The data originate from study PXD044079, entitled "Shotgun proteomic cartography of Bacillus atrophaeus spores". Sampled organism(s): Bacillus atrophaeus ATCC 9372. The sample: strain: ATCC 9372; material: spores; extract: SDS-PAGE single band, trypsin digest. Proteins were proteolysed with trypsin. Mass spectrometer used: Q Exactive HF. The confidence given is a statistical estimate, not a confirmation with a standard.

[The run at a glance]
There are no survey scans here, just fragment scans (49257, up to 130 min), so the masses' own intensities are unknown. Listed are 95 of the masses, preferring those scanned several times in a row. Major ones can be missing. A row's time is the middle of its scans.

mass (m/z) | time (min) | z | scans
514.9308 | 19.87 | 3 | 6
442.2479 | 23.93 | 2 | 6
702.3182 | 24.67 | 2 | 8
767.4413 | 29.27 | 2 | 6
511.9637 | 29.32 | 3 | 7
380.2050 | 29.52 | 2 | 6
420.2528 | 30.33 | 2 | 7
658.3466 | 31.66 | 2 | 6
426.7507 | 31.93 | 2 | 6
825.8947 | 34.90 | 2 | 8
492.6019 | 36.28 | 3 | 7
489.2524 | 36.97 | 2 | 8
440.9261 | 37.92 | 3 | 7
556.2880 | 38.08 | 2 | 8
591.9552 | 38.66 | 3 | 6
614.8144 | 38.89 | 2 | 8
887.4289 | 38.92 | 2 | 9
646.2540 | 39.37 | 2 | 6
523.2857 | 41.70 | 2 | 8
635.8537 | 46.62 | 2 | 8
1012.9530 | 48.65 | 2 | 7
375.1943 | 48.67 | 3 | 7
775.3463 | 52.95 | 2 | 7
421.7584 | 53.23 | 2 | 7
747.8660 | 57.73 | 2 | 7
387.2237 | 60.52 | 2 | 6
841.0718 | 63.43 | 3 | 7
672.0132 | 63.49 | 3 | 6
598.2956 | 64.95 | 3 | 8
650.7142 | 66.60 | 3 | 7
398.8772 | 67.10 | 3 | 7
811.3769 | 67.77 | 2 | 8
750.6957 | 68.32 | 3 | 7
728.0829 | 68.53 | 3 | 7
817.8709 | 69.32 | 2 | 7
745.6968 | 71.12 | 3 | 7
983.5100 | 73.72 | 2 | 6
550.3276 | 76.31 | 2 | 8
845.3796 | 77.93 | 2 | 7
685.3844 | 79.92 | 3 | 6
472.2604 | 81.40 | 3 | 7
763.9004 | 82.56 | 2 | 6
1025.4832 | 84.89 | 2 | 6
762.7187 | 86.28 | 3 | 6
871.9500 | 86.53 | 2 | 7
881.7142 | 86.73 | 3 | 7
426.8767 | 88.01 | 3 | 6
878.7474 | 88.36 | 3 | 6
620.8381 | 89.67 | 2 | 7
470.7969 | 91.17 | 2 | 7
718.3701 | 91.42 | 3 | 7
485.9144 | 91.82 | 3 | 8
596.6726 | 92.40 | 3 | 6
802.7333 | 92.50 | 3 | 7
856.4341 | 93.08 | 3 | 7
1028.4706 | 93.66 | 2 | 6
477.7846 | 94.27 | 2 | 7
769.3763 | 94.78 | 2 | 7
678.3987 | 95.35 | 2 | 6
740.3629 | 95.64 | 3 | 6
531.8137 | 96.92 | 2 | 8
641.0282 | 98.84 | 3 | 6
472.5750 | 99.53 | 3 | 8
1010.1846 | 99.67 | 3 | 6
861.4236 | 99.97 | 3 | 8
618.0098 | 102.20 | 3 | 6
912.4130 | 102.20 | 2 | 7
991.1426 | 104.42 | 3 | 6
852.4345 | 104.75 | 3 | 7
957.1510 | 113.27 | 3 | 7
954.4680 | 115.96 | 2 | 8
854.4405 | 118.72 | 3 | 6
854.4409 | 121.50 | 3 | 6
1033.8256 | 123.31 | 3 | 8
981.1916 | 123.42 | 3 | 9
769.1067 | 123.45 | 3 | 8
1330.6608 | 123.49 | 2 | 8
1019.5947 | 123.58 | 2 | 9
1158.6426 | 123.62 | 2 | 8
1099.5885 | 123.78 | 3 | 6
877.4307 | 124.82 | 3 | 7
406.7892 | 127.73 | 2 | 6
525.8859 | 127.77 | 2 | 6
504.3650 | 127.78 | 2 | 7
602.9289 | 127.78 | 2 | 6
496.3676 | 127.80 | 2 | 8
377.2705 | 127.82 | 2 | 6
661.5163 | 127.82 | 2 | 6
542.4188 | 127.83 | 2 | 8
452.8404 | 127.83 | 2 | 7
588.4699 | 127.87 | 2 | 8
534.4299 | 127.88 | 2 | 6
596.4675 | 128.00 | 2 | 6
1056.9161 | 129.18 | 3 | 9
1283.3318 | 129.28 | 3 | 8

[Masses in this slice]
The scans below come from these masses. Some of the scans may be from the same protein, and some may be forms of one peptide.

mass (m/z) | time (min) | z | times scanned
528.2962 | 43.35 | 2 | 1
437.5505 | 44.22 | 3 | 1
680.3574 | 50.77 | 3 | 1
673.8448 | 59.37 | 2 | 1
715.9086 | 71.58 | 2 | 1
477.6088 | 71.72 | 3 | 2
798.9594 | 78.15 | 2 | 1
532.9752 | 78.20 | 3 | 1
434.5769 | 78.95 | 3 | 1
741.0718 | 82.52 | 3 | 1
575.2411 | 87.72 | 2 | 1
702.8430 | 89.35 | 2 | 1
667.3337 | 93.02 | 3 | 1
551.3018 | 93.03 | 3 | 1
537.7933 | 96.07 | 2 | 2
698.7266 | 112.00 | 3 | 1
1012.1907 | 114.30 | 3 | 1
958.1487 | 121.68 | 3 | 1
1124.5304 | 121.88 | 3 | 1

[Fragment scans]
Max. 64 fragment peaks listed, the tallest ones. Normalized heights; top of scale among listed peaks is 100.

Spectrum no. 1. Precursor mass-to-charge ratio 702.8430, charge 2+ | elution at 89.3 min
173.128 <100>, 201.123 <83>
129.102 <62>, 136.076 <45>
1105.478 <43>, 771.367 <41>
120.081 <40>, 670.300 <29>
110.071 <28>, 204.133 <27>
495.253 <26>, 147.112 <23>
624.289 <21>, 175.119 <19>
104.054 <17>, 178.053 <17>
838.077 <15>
Fragment matches:
120.081 → imm F
129.102 → y1-H2O
136.076 → imm Y
147.112 → y1
173.128 → a2
201.123 → b2
204.133 → y2
495.253 → y4
624.289 → y5
771.367 → y6
1105.478 → y9
Peptide matches:
1. SLVGNYFEYQGK, 0.99

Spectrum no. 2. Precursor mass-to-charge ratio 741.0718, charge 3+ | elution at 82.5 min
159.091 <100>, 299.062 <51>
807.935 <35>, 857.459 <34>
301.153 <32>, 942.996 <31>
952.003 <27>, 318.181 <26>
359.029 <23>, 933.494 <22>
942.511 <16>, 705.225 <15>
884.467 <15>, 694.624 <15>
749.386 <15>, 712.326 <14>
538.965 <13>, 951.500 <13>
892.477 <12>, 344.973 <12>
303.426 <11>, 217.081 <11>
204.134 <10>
Fragment matches:
159.091 → imm W
217.081 → internal-SE
318.181 → y2
807.935 → b15++
857.459 → b16++
892.477 → b17-NH3++
933.494 → b9
942.511 → b18-H2O++
942.996 → b18-NH3++
951.500 → b18++
952.003 → y17-H2O++
Peptide matches:
1. AVKPAHQSNRLPVSEVSTWL picked at isotope +2, 0.60

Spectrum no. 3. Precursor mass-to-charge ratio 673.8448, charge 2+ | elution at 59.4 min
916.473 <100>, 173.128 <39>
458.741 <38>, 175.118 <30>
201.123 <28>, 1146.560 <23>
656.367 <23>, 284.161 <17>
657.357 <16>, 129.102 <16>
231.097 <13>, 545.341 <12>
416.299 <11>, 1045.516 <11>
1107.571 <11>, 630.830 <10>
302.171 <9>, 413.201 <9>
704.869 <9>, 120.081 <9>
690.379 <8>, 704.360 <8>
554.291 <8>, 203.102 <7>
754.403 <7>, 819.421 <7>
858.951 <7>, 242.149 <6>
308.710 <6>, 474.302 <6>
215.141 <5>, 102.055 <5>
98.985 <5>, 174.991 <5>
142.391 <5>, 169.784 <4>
Fragment matches:
102.055 → imm E
173.128 → a2
175.118 → y1
201.123 → b2
203.102 → internal-TE-CO
215.141 → internal-IT
231.097 → internal-TE
284.161 → b3-H2O
302.171 → b3
413.201 → b4-H2O
458.741 → y8++
474.302 → y4
690.379 → y6
819.421 → y7
916.473 → y8
1045.516 → y9
1146.560 → y10
Peptide matches:
1. SITEPESESIVR, 0.99

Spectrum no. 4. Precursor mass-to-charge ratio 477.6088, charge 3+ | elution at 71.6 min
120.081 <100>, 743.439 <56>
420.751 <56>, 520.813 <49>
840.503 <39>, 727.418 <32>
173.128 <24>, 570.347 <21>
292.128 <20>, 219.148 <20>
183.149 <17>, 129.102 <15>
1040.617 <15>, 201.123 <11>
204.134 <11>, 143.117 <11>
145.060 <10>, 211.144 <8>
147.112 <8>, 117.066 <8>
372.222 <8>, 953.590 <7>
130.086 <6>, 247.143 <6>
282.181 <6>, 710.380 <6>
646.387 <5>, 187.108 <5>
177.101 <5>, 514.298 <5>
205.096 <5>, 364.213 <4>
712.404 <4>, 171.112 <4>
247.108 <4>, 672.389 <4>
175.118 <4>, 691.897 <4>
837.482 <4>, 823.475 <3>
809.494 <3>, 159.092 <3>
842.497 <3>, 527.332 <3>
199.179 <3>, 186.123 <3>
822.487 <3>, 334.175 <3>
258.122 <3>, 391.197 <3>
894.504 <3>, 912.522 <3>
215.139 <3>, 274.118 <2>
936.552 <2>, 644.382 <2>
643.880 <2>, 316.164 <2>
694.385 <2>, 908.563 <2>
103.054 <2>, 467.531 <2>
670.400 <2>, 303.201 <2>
Fragment matches:
117.066 → a2
120.081 → imm F
129.102 → y1-H2O
130.086 → y1-NH3
143.117 → internal-IG-CO
145.060 → b2
147.112 → y1
171.112 → internal-IG
173.128 → internal-SI-CO
177.101 → internal-GF-CO
186.123 → y2-H2O
187.108 → y2-NH3
201.123 → internal-SI
204.134 → y2
205.096 → internal-GF
219.148 → internal-FV-CO
247.143 → internal-FV
274.118 → b3-H2O
292.128 → b3
303.201 → y3
316.164 → internal-FVS-H2O
334.175 → internal-FVS
364.213 → y7++
391.197 → b4
420.751 → y8++
514.298 → y5
520.813 → y10++
570.347 → y11++
643.880 → y12++
644.382 → y12++ 13C
670.400 → y6
672.389 → y13++
727.418 → y7
823.475 → y8-NH3
840.503 → y8
936.552 → y9-NH3
953.590 → y9
1040.617 → y10
Peptide matches:
1. SGFVSIIGRPNVGK, 0.99

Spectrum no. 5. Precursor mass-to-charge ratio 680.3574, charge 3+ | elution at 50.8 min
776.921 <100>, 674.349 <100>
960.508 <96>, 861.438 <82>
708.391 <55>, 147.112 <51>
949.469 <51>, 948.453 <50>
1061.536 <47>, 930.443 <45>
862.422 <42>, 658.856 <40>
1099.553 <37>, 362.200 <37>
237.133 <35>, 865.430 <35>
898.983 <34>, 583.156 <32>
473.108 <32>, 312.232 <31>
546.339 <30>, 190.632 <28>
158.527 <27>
Fragment matches:
147.112 → y1
237.133 → internal-VH
362.200 → y3
658.856 → y12++
674.349 → prec-H2O+++
708.391 → y13++
776.921 → y14++
861.438 → y7
948.453 → b10-H2O
960.508 → y8
1061.536 → b11-H2O
Peptide matches:
1. ENGSVHVAATIVVERDSQK, 0.90

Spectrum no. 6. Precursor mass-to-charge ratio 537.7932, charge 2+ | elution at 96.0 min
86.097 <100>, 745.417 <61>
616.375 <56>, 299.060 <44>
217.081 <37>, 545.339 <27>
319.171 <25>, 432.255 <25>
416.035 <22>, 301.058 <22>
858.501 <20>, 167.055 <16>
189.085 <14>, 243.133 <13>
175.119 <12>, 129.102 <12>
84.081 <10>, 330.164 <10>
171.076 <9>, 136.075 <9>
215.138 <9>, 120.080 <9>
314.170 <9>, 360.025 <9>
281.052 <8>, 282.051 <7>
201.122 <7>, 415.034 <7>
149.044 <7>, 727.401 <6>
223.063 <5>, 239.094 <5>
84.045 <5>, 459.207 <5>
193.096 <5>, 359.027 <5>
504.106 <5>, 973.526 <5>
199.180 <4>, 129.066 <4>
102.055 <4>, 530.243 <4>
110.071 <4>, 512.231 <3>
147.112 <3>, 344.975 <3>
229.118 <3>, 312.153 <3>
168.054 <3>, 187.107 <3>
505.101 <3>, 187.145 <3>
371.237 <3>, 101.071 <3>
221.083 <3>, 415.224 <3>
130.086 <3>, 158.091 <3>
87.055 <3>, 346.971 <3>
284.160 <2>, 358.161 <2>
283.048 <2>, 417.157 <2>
Fragment matches:
84.045 → imm E-H2O
86.097 → imm L/I
102.055 → imm E
158.091 → y1-NH3
175.119 → y1
189.085 → a2
201.122 → internal-DI-CO
215.138 → internal-IE-CO
217.081 → b2
229.118 → internal-DI
243.133 → internal-IE
312.153 → b3-H2O
314.170 → internal-IEA
319.171 → y3
330.164 → b3
358.161 → internal-DIE
415.224 → y4-NH3
432.255 → y4
459.207 → b4
512.231 → b5-H2O
530.243 → b5
545.339 → y5
616.375 → y6
727.401 → y7-H2O
745.417 → y7
858.501 → y8
973.526 → y9
Peptide matches:
1. TDIEALLGSR, 0.99

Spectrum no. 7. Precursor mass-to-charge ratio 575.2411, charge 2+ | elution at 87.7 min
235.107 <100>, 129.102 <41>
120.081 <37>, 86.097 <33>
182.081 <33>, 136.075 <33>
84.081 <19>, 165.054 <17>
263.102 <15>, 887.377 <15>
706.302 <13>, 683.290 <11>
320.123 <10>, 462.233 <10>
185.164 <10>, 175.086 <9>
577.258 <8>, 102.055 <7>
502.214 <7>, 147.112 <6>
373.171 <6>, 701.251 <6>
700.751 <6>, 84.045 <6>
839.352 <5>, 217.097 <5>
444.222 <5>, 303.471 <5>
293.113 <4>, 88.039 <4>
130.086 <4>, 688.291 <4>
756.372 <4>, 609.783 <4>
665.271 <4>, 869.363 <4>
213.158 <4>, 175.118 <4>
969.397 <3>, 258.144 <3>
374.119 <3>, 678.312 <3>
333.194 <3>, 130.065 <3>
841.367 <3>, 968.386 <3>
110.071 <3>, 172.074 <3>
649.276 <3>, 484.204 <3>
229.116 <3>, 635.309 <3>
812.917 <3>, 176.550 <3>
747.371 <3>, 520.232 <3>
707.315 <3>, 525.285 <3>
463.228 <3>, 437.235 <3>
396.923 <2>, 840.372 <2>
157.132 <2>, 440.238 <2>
Fragment matches:
84.045 → imm E-H2O
84.081 → imm K-NH3
88.039 → a1
102.055 → imm E
120.081 → imm F
136.075 → imm Y
182.081 → y1
235.107 → a2
258.144 → internal-KE
263.102 → b2
293.113 → y2-H2O
320.123 → b3
373.171 → internal-KED
374.119 → internal-EDE
462.233 → internal-GFKE
502.214 → internal-KEDE
665.271 → y5-H2O
683.290 → y5
839.352 → b7
869.363 → y7-H2O
887.377 → y7
968.386 → b8
969.397 → b8 13C
Peptide matches:
1. DFGFKEDEY, 0.70

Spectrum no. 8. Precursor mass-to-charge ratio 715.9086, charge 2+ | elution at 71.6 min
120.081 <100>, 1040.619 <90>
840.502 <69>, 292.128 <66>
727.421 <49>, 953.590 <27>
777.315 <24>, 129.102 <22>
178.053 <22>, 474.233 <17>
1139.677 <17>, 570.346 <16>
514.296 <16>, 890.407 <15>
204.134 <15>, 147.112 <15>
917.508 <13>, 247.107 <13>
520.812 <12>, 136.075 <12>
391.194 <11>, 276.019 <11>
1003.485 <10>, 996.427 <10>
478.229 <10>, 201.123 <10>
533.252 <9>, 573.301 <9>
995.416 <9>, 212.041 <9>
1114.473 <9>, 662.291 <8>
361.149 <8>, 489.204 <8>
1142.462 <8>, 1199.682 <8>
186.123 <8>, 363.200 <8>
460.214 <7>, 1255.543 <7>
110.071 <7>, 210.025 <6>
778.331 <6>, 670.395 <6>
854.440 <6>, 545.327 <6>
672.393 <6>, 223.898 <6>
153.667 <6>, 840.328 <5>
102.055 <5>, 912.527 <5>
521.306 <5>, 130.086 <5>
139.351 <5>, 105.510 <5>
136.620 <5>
Same neutral mass as scan 4, at another charge and at about the same time. Shared peaks include scan 4's y6, y7, y8, y9, y10, y10++, y11++ and y13++.
Fragment matches:
120.081 → imm F
129.102 → y1-H2O
130.086 → y1-NH3
147.112 → y1
186.123 → y2-H2O
201.123 → internal-SI
204.134 → y2
292.128 → b3
363.200 → a4
391.194 → b4
460.214 → b5-H2O
478.229 → b5
514.296 → y5
520.812 → y10++
570.346 → y11++
573.301 → b6-H2O
670.395 → y6
672.393 → y13++
727.421 → y7
840.502 → y8
917.508 → b9
953.590 → y9
1040.619 → y10
1139.677 → y11
Peptide matches:
1. SGFVSIIGRPNVGK, 0.99

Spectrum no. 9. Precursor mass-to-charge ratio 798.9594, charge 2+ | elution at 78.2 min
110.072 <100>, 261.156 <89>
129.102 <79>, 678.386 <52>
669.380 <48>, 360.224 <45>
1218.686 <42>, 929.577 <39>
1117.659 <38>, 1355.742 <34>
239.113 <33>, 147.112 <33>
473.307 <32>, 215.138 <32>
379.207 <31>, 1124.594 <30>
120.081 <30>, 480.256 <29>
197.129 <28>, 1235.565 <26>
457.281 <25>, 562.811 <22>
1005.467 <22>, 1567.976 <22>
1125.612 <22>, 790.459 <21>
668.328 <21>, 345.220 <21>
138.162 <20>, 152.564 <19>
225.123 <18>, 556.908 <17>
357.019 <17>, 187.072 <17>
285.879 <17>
Fragment matches:
110.072 → imm H
120.081 → imm F
129.102 → y1-H2O
147.112 → y1
197.129 → internal-PV
225.123 → b2-NH3
239.113 → internal-HT
261.156 → y2
360.224 → y3
379.207 → b3
457.281 → internal-PVFL
473.307 → y4
480.256 → b4
562.811 → b10++
668.328 → b6
669.380 → y12-H2O++
678.386 → y12++
929.577 → y8
1117.659 → y10
1124.594 → b10
1218.686 → y11
1355.742 → y12
Peptide matches:
1. LQHTSTPVFLIVNK, 0.99

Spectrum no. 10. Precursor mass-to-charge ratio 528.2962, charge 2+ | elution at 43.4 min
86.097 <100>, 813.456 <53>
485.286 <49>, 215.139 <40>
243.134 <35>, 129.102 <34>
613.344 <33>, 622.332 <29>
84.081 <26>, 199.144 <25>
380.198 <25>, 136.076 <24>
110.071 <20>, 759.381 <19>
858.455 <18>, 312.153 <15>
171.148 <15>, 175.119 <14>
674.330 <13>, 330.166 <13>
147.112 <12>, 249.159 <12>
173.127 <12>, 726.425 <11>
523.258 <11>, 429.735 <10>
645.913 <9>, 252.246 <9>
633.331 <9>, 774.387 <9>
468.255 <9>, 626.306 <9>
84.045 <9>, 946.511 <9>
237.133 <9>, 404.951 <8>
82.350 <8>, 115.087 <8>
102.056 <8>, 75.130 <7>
Fragment matches:
84.045 → imm E-H2O
86.097 → imm L/I
102.056 → imm E
175.119 → y1
215.139 → a2
243.134 → b2
312.153 → b3-H2O
330.166 → b3
468.255 → y4-NH3
485.286 → y4
613.344 → y5
726.425 → y6
813.456 → y7
Peptide matches:
1. IESIQPVNR, 0.99

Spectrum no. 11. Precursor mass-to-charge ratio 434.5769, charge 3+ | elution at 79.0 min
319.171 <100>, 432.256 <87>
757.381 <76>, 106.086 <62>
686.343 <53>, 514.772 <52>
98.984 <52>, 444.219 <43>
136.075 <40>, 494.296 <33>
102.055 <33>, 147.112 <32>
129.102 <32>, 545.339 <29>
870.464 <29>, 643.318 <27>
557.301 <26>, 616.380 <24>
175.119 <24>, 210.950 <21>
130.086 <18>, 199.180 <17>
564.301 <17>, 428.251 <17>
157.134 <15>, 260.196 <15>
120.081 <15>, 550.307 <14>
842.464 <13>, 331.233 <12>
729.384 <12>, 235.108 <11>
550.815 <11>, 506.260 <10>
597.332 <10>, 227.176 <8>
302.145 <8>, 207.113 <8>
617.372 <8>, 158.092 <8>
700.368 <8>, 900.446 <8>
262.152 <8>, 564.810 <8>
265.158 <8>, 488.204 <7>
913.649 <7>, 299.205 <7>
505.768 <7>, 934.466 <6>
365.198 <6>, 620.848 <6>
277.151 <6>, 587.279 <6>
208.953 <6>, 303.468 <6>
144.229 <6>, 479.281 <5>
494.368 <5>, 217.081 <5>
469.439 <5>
Compared with scan 6, this peptide measures about 227.14 Da heavier. The peaks in common include scan 6's y1, y3, y4, y5 and y6. Moved by the same mass: scan 6's b2 to 444.219 (b4 here), b3 to 557.301 (b5 here), b4 to 686.343 (b6 here), b5 to 757.381 (b7 here).
Fragment matches:
102.055 → imm E
158.092 → y1-NH3
175.119 → y1
199.180 → internal-LL-CO
217.081 → internal-TD
227.176 → internal-LL
262.152 → y2
302.145 → y3-NH3
319.171 → y3
432.256 → y4
444.219 → b4
545.339 → y5
557.301 → b5
564.301 → b11++
616.380 → y6
686.343 → b6
729.384 → a7
757.381 → b7
870.464 → b8
Peptide matches:
1. ARTDIEALLGSR, 0.99

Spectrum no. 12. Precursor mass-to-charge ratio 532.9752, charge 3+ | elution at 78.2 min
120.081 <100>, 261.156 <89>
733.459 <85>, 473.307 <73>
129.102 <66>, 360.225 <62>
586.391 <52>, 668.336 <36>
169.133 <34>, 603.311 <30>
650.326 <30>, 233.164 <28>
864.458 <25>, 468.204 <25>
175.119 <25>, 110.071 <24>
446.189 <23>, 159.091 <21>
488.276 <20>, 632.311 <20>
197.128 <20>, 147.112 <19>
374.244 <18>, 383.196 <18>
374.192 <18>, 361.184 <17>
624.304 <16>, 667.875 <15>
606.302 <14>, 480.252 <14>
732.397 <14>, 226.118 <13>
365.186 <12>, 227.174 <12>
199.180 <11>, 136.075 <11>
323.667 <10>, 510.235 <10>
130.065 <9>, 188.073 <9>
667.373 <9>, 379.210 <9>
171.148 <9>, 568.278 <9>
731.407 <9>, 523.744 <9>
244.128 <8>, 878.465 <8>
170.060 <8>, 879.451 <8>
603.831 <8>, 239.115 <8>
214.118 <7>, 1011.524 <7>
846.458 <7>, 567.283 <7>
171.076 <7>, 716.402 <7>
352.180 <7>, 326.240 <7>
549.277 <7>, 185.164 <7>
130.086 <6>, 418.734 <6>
Same neutral mass as scan 9, at another charge and at about the same time. The peaks in common include that scan's b3, b4, b6, y1, y2, y3 and y4.
Fragment matches:
110.071 → imm H
120.081 → imm F
129.102 → y1-H2O
130.086 → y1-NH3
147.112 → y1
169.133 → internal-PV-CO
197.128 → internal-PV
199.180 → internal-LI-CO
214.118 → internal-VN
227.174 → internal-LI
239.115 → internal-HT
244.128 → y2-NH3
261.156 → y2
360.225 → y3
374.192 → b7-H2O++
374.244 → internal-FLI
379.210 → b3
383.196 → b7++
473.307 → y4
480.252 → b4
549.277 → b5-H2O
567.283 → b5
586.391 → y5
650.326 → b6-H2O
668.336 → b6
733.459 → y6
846.458 → b8-H2O
864.458 → b8
1011.524 → b9
Peptide matches:
1. LQHTSTPVFLIVNK, 0.99

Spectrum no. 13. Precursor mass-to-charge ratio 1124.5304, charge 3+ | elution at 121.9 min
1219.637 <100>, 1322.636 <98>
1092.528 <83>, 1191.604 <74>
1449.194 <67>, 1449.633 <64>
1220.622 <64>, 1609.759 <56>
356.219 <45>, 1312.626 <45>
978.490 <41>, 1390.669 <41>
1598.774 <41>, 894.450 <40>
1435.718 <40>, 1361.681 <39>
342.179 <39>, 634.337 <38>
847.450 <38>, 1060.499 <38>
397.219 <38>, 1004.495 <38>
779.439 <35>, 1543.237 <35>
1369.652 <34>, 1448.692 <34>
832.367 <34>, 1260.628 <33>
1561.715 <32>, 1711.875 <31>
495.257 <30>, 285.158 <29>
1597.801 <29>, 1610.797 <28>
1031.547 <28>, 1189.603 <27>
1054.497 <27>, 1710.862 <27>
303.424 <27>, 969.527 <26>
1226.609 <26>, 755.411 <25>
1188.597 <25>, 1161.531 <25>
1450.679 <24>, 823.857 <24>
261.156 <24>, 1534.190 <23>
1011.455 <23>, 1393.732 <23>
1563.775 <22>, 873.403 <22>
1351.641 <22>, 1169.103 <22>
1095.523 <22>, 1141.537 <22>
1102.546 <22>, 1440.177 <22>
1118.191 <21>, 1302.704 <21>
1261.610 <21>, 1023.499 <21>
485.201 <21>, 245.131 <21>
Fragment matches:
485.201 → b5-H2O
634.337 → y6
823.857 → b15-NH3++
832.367 → b15++
847.450 → y8
978.490 → y9
1092.528 → y10
1191.604 → y11
1322.636 → y12
1435.718 → y13
Peptide matches:
1. TNTADPTFMHSFQNAVSSIMVNMNVSLDTAK, 0.90

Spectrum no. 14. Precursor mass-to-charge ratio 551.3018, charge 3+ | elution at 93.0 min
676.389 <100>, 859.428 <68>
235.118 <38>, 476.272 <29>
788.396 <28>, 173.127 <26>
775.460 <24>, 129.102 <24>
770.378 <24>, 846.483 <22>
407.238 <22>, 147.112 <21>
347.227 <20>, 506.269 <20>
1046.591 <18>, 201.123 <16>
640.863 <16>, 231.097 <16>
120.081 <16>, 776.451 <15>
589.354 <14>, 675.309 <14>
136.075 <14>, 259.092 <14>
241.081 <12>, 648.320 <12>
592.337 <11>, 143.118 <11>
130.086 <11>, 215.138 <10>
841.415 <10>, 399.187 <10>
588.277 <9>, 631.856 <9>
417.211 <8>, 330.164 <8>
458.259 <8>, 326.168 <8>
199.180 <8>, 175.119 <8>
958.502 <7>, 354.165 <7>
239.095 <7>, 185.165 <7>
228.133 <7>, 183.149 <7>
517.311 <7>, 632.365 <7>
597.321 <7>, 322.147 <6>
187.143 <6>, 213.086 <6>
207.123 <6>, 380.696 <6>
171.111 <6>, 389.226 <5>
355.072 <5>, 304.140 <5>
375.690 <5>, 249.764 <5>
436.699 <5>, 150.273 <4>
Fragment matches:
129.102 → y1-H2O
130.086 → y1-NH3
143.118 → internal-AV-CO
147.112 → y1
171.111 → internal-AV
173.127 → internal-SI-CO
201.123 → internal-SI
207.123 → internal-PH-CO
231.097 → a2
235.118 → internal-PH
241.081 → b2-H2O
259.092 → b2
304.140 → internal-PHS-H2O
322.147 → internal-PHS
330.164 → internal-SIE
347.227 → y3
354.165 → b3-H2O
458.259 → y4-H2O
476.272 → y4
506.269 → internal-PHSIA
588.277 → b5-H2O
589.354 → y5
592.337 → y11++
631.856 → y12-H2O++
640.863 → y12++
675.309 → b6-H2O
676.389 → y6
775.460 → y7
788.396 → b7-H2O
846.483 → y8
859.428 → b8-H2O
958.502 → b9-H2O
1046.591 → y10
Peptide matches:
1. EEIPHSIAVSIESIK, 0.99

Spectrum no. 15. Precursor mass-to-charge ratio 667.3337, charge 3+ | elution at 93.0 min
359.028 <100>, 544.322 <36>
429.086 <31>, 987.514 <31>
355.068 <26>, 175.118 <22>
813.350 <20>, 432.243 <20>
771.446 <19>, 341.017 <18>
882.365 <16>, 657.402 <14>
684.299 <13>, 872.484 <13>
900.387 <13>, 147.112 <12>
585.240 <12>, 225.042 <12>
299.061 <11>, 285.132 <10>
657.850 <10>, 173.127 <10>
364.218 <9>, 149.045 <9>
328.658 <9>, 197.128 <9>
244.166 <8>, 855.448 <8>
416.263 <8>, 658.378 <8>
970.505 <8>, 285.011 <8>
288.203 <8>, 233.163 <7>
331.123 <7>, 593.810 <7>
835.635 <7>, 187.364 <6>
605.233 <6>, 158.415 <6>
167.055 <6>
Fragment matches:
175.118 → y1
288.203 → y2
331.123 → internal-DTN
416.263 → y3
544.322 → y4
585.240 → b6
657.402 → y5
684.299 → b7
771.446 → y6
813.350 → b8
872.484 → y7
882.365 → b9-H2O
900.387 → b9
970.505 → y8-NH3
987.514 → y8
Peptide matches:
1. GAHDGFVESLDTNIQQIR, 0.99

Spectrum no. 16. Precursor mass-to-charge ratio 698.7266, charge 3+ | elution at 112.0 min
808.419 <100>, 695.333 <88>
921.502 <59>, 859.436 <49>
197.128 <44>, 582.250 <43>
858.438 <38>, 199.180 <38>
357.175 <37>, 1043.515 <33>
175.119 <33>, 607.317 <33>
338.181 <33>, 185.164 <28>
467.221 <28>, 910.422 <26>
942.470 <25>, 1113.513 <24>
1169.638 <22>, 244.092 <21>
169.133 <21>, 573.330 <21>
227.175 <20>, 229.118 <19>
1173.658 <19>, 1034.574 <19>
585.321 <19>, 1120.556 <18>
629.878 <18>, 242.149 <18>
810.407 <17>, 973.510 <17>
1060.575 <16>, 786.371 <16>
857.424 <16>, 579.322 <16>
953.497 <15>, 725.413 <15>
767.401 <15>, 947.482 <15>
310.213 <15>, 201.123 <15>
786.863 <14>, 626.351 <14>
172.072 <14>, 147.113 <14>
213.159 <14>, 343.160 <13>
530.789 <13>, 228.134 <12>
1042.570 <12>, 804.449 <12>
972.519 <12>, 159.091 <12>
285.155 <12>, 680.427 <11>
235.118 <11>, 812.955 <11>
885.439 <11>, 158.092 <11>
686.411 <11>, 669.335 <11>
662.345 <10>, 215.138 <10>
Fragment matches:
158.092 → y1-NH3
175.119 → y1
199.180 → internal-LL-CO
201.123 → a2
227.175 → internal-LL
229.118 → b2
235.118 → internal-HP
242.149 → internal-QI
244.092 → internal-DQ
338.181 → y2
357.175 → b3
467.221 → y3
530.789 → b9++
579.322 → a5
582.250 → y4
607.317 → b5
629.878 → y10-NH3++
680.427 → internal-PDKLLL
695.333 → y5
808.419 → y6
812.955 → y13++
921.502 → y7
947.482 → b8
1042.570 → b9-H2O
1060.575 → b9
1173.658 → b10
Peptide matches:
1. IDQIHPDKLLLLIDEYR, 0.99

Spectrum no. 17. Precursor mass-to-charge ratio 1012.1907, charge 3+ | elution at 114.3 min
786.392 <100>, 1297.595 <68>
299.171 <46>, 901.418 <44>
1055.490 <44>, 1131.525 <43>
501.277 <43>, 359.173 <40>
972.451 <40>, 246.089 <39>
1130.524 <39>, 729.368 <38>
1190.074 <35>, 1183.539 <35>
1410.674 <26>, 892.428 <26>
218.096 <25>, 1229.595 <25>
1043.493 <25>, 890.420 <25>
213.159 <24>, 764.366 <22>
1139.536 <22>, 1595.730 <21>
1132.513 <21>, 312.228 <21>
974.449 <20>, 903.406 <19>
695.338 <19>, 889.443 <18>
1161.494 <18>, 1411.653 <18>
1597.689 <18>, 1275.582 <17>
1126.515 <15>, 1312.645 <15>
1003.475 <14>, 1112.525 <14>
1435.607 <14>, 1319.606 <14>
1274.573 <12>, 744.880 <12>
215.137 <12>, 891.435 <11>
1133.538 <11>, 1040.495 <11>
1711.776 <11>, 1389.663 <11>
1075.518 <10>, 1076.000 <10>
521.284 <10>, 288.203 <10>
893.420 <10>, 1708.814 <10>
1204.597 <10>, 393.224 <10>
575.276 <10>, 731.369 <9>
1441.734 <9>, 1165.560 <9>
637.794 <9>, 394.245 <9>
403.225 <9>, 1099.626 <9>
Fragment matches:
299.171 → b3
393.224 → y3
394.245 → b4-H2O
521.284 → y4
764.366 → y6
892.428 → y7
1055.490 → y8
1126.515 → y9
1183.539 → y10
1297.595 → y11
1312.645 → b24-H2O++
1410.674 → y12
1595.730 → y14
1708.814 → y15
Peptide matches:
1. QGLITDDIKQTLLGQINGAYQNEQFAR, 0.90

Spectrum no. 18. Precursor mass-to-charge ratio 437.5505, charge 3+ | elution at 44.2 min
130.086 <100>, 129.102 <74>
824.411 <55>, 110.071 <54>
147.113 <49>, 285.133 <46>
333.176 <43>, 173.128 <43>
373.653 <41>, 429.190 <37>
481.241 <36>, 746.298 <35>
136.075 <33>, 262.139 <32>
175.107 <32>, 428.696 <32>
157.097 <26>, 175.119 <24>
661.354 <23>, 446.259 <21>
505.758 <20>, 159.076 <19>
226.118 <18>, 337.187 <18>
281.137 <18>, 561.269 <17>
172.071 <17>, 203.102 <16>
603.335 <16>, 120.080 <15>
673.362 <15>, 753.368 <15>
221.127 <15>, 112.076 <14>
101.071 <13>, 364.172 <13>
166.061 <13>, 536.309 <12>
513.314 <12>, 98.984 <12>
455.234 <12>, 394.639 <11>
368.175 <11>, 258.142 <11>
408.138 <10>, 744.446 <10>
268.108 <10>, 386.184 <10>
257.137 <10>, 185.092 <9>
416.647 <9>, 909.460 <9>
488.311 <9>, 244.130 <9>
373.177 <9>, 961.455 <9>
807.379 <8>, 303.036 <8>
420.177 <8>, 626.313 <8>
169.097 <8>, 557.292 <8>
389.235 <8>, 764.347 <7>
Fragment matches:
101.071 → imm Q
110.071 → imm H
120.080 → imm F
129.102 → y1-H2O
130.086 → y1-NH3
136.075 → imm Y
147.113 → y1
175.107 → a2
185.092 → b2-H2O
203.102 → b2
244.130 → y2-H2O
257.137 → internal-FH-CO
262.139 → y2
285.133 → internal-FH
333.176 → y3
386.184 → internal-TFH
446.259 → y4
481.241 → y8++
557.292 → y5-NH3
661.354 → y6
807.379 → y7-NH3
824.411 → y7
Peptide matches:
1. TTFHYSQIADK, 0.99

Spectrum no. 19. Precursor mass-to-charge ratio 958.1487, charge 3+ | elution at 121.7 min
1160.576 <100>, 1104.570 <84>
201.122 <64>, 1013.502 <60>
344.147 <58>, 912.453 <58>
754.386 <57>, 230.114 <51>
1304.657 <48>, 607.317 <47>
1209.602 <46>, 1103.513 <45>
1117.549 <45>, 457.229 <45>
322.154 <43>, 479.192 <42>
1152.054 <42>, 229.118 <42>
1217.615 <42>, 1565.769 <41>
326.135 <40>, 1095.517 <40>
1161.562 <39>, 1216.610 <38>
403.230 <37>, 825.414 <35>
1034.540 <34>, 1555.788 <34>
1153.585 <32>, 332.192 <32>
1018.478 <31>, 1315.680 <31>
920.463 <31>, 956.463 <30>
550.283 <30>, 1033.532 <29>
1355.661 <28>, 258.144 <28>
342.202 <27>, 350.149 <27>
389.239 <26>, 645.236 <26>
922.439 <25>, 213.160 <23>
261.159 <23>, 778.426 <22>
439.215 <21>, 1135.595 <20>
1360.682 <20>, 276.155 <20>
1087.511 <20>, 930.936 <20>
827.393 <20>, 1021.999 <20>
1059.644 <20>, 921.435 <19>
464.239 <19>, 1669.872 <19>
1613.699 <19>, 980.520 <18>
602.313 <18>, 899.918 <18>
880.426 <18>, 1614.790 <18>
Fragment matches:
201.122 → a2
229.118 → b2
258.144 → y2-H2O
276.155 → y2
326.135 → b3-H2O
342.202 → internal-DLI
344.147 → b3
389.239 → y3
439.215 → b4-H2O
457.229 → b4
778.426 → y6
899.918 → y16++
956.463 → y17++
1021.999 → y18++
1095.517 → y19++
1103.513 → b20-H2O++
1135.595 → y10
1152.054 → y20++
1355.661 → y12
Peptide matches:
1. EVDLILFMINAEEGYGKGDEFIIEK, 0.99

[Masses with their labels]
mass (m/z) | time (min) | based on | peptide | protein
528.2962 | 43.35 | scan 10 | IESIQPVNR | Hydrolase (A0ABM5LZ91)
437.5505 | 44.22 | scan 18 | TTFHYSQIADK | Exporter (A0ABM5LUN2)
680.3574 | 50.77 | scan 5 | ENGSVHVAATIVVERDSQK | era
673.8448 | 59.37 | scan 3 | SITEPESESIVR | Spore germination protein KA (A0ABM5M1T0)
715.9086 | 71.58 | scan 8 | SGFVSIIGRPNVGK | era
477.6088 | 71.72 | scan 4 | SGFVSIIGRPNVGK | era
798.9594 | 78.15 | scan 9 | LQHTSTPVFLIVNK | era
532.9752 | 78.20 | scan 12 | LQHTSTPVFLIVNK | era
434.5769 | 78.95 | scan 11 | ARTDIEALLGSR | era
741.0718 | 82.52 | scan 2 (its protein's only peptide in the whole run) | AVKPAHQSNRLPVSEVSTWL picked at isotope +2 (uncertain) | Oxidoreductase (A0ABN3ZAU4), if the peptide is right (rests on one peptide)
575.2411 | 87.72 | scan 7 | DFGFKEDEY (uncertain) | era, if the peptide is right
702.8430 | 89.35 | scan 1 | SLVGNYFEYQGK | Hydrolase (A0ABM5LZ91)
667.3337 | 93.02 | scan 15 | GAHDGFVESLDTNIQQIR | Spore germination protein KA (A0ABM5M1T0)
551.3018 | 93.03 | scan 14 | EEIPHSIAVSIESIK | era
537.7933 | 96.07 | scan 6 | TDIEALLGSR | era
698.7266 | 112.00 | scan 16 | IDQIHPDKLLLLIDEYR | era
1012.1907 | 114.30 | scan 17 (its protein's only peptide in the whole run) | QGLITDDIKQTLLGQINGAYQNEQFAR | Oxidoreductase (A0ABN3ZAU4) (rests on one peptide)
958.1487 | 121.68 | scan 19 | EVDLILFMINAEEGYGKGDEFIIEK | era
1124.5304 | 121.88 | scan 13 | TNTADPTFMHSFQNAVSSIMVNMNVSLDTAK | Exporter (A0ABM5LUN2)

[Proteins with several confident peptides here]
- Scans 1 and 10: 2 peptides of Hydrolase (BATR1942_11390, A0ABM5LZ91). These scans cover residues 175-186 and 288-296 of its 309 residues.
- Scans 3 and 15: 2 peptides of Spore germination protein KA (BATR1942_15845, A0ABM5M1T0). These scans cover residues 124-153 of its 493 residues.
- Scans 4, 5, 6, 8, 9, 11, 12, 14, 16 and 19: 8 peptides of GTPase Era (era, A0ABM5LYY4). These scans cover residues 8-21, 87-142, 207-221, 224-242 and 260-271 of its 301 residues. Scan 7 may belong here too.
- Scans 13 and 18: 2 peptides of Exporter (BATR1942_02105, A0ABM5LUN2). These scans cover residues 424-465 of its 536 residues.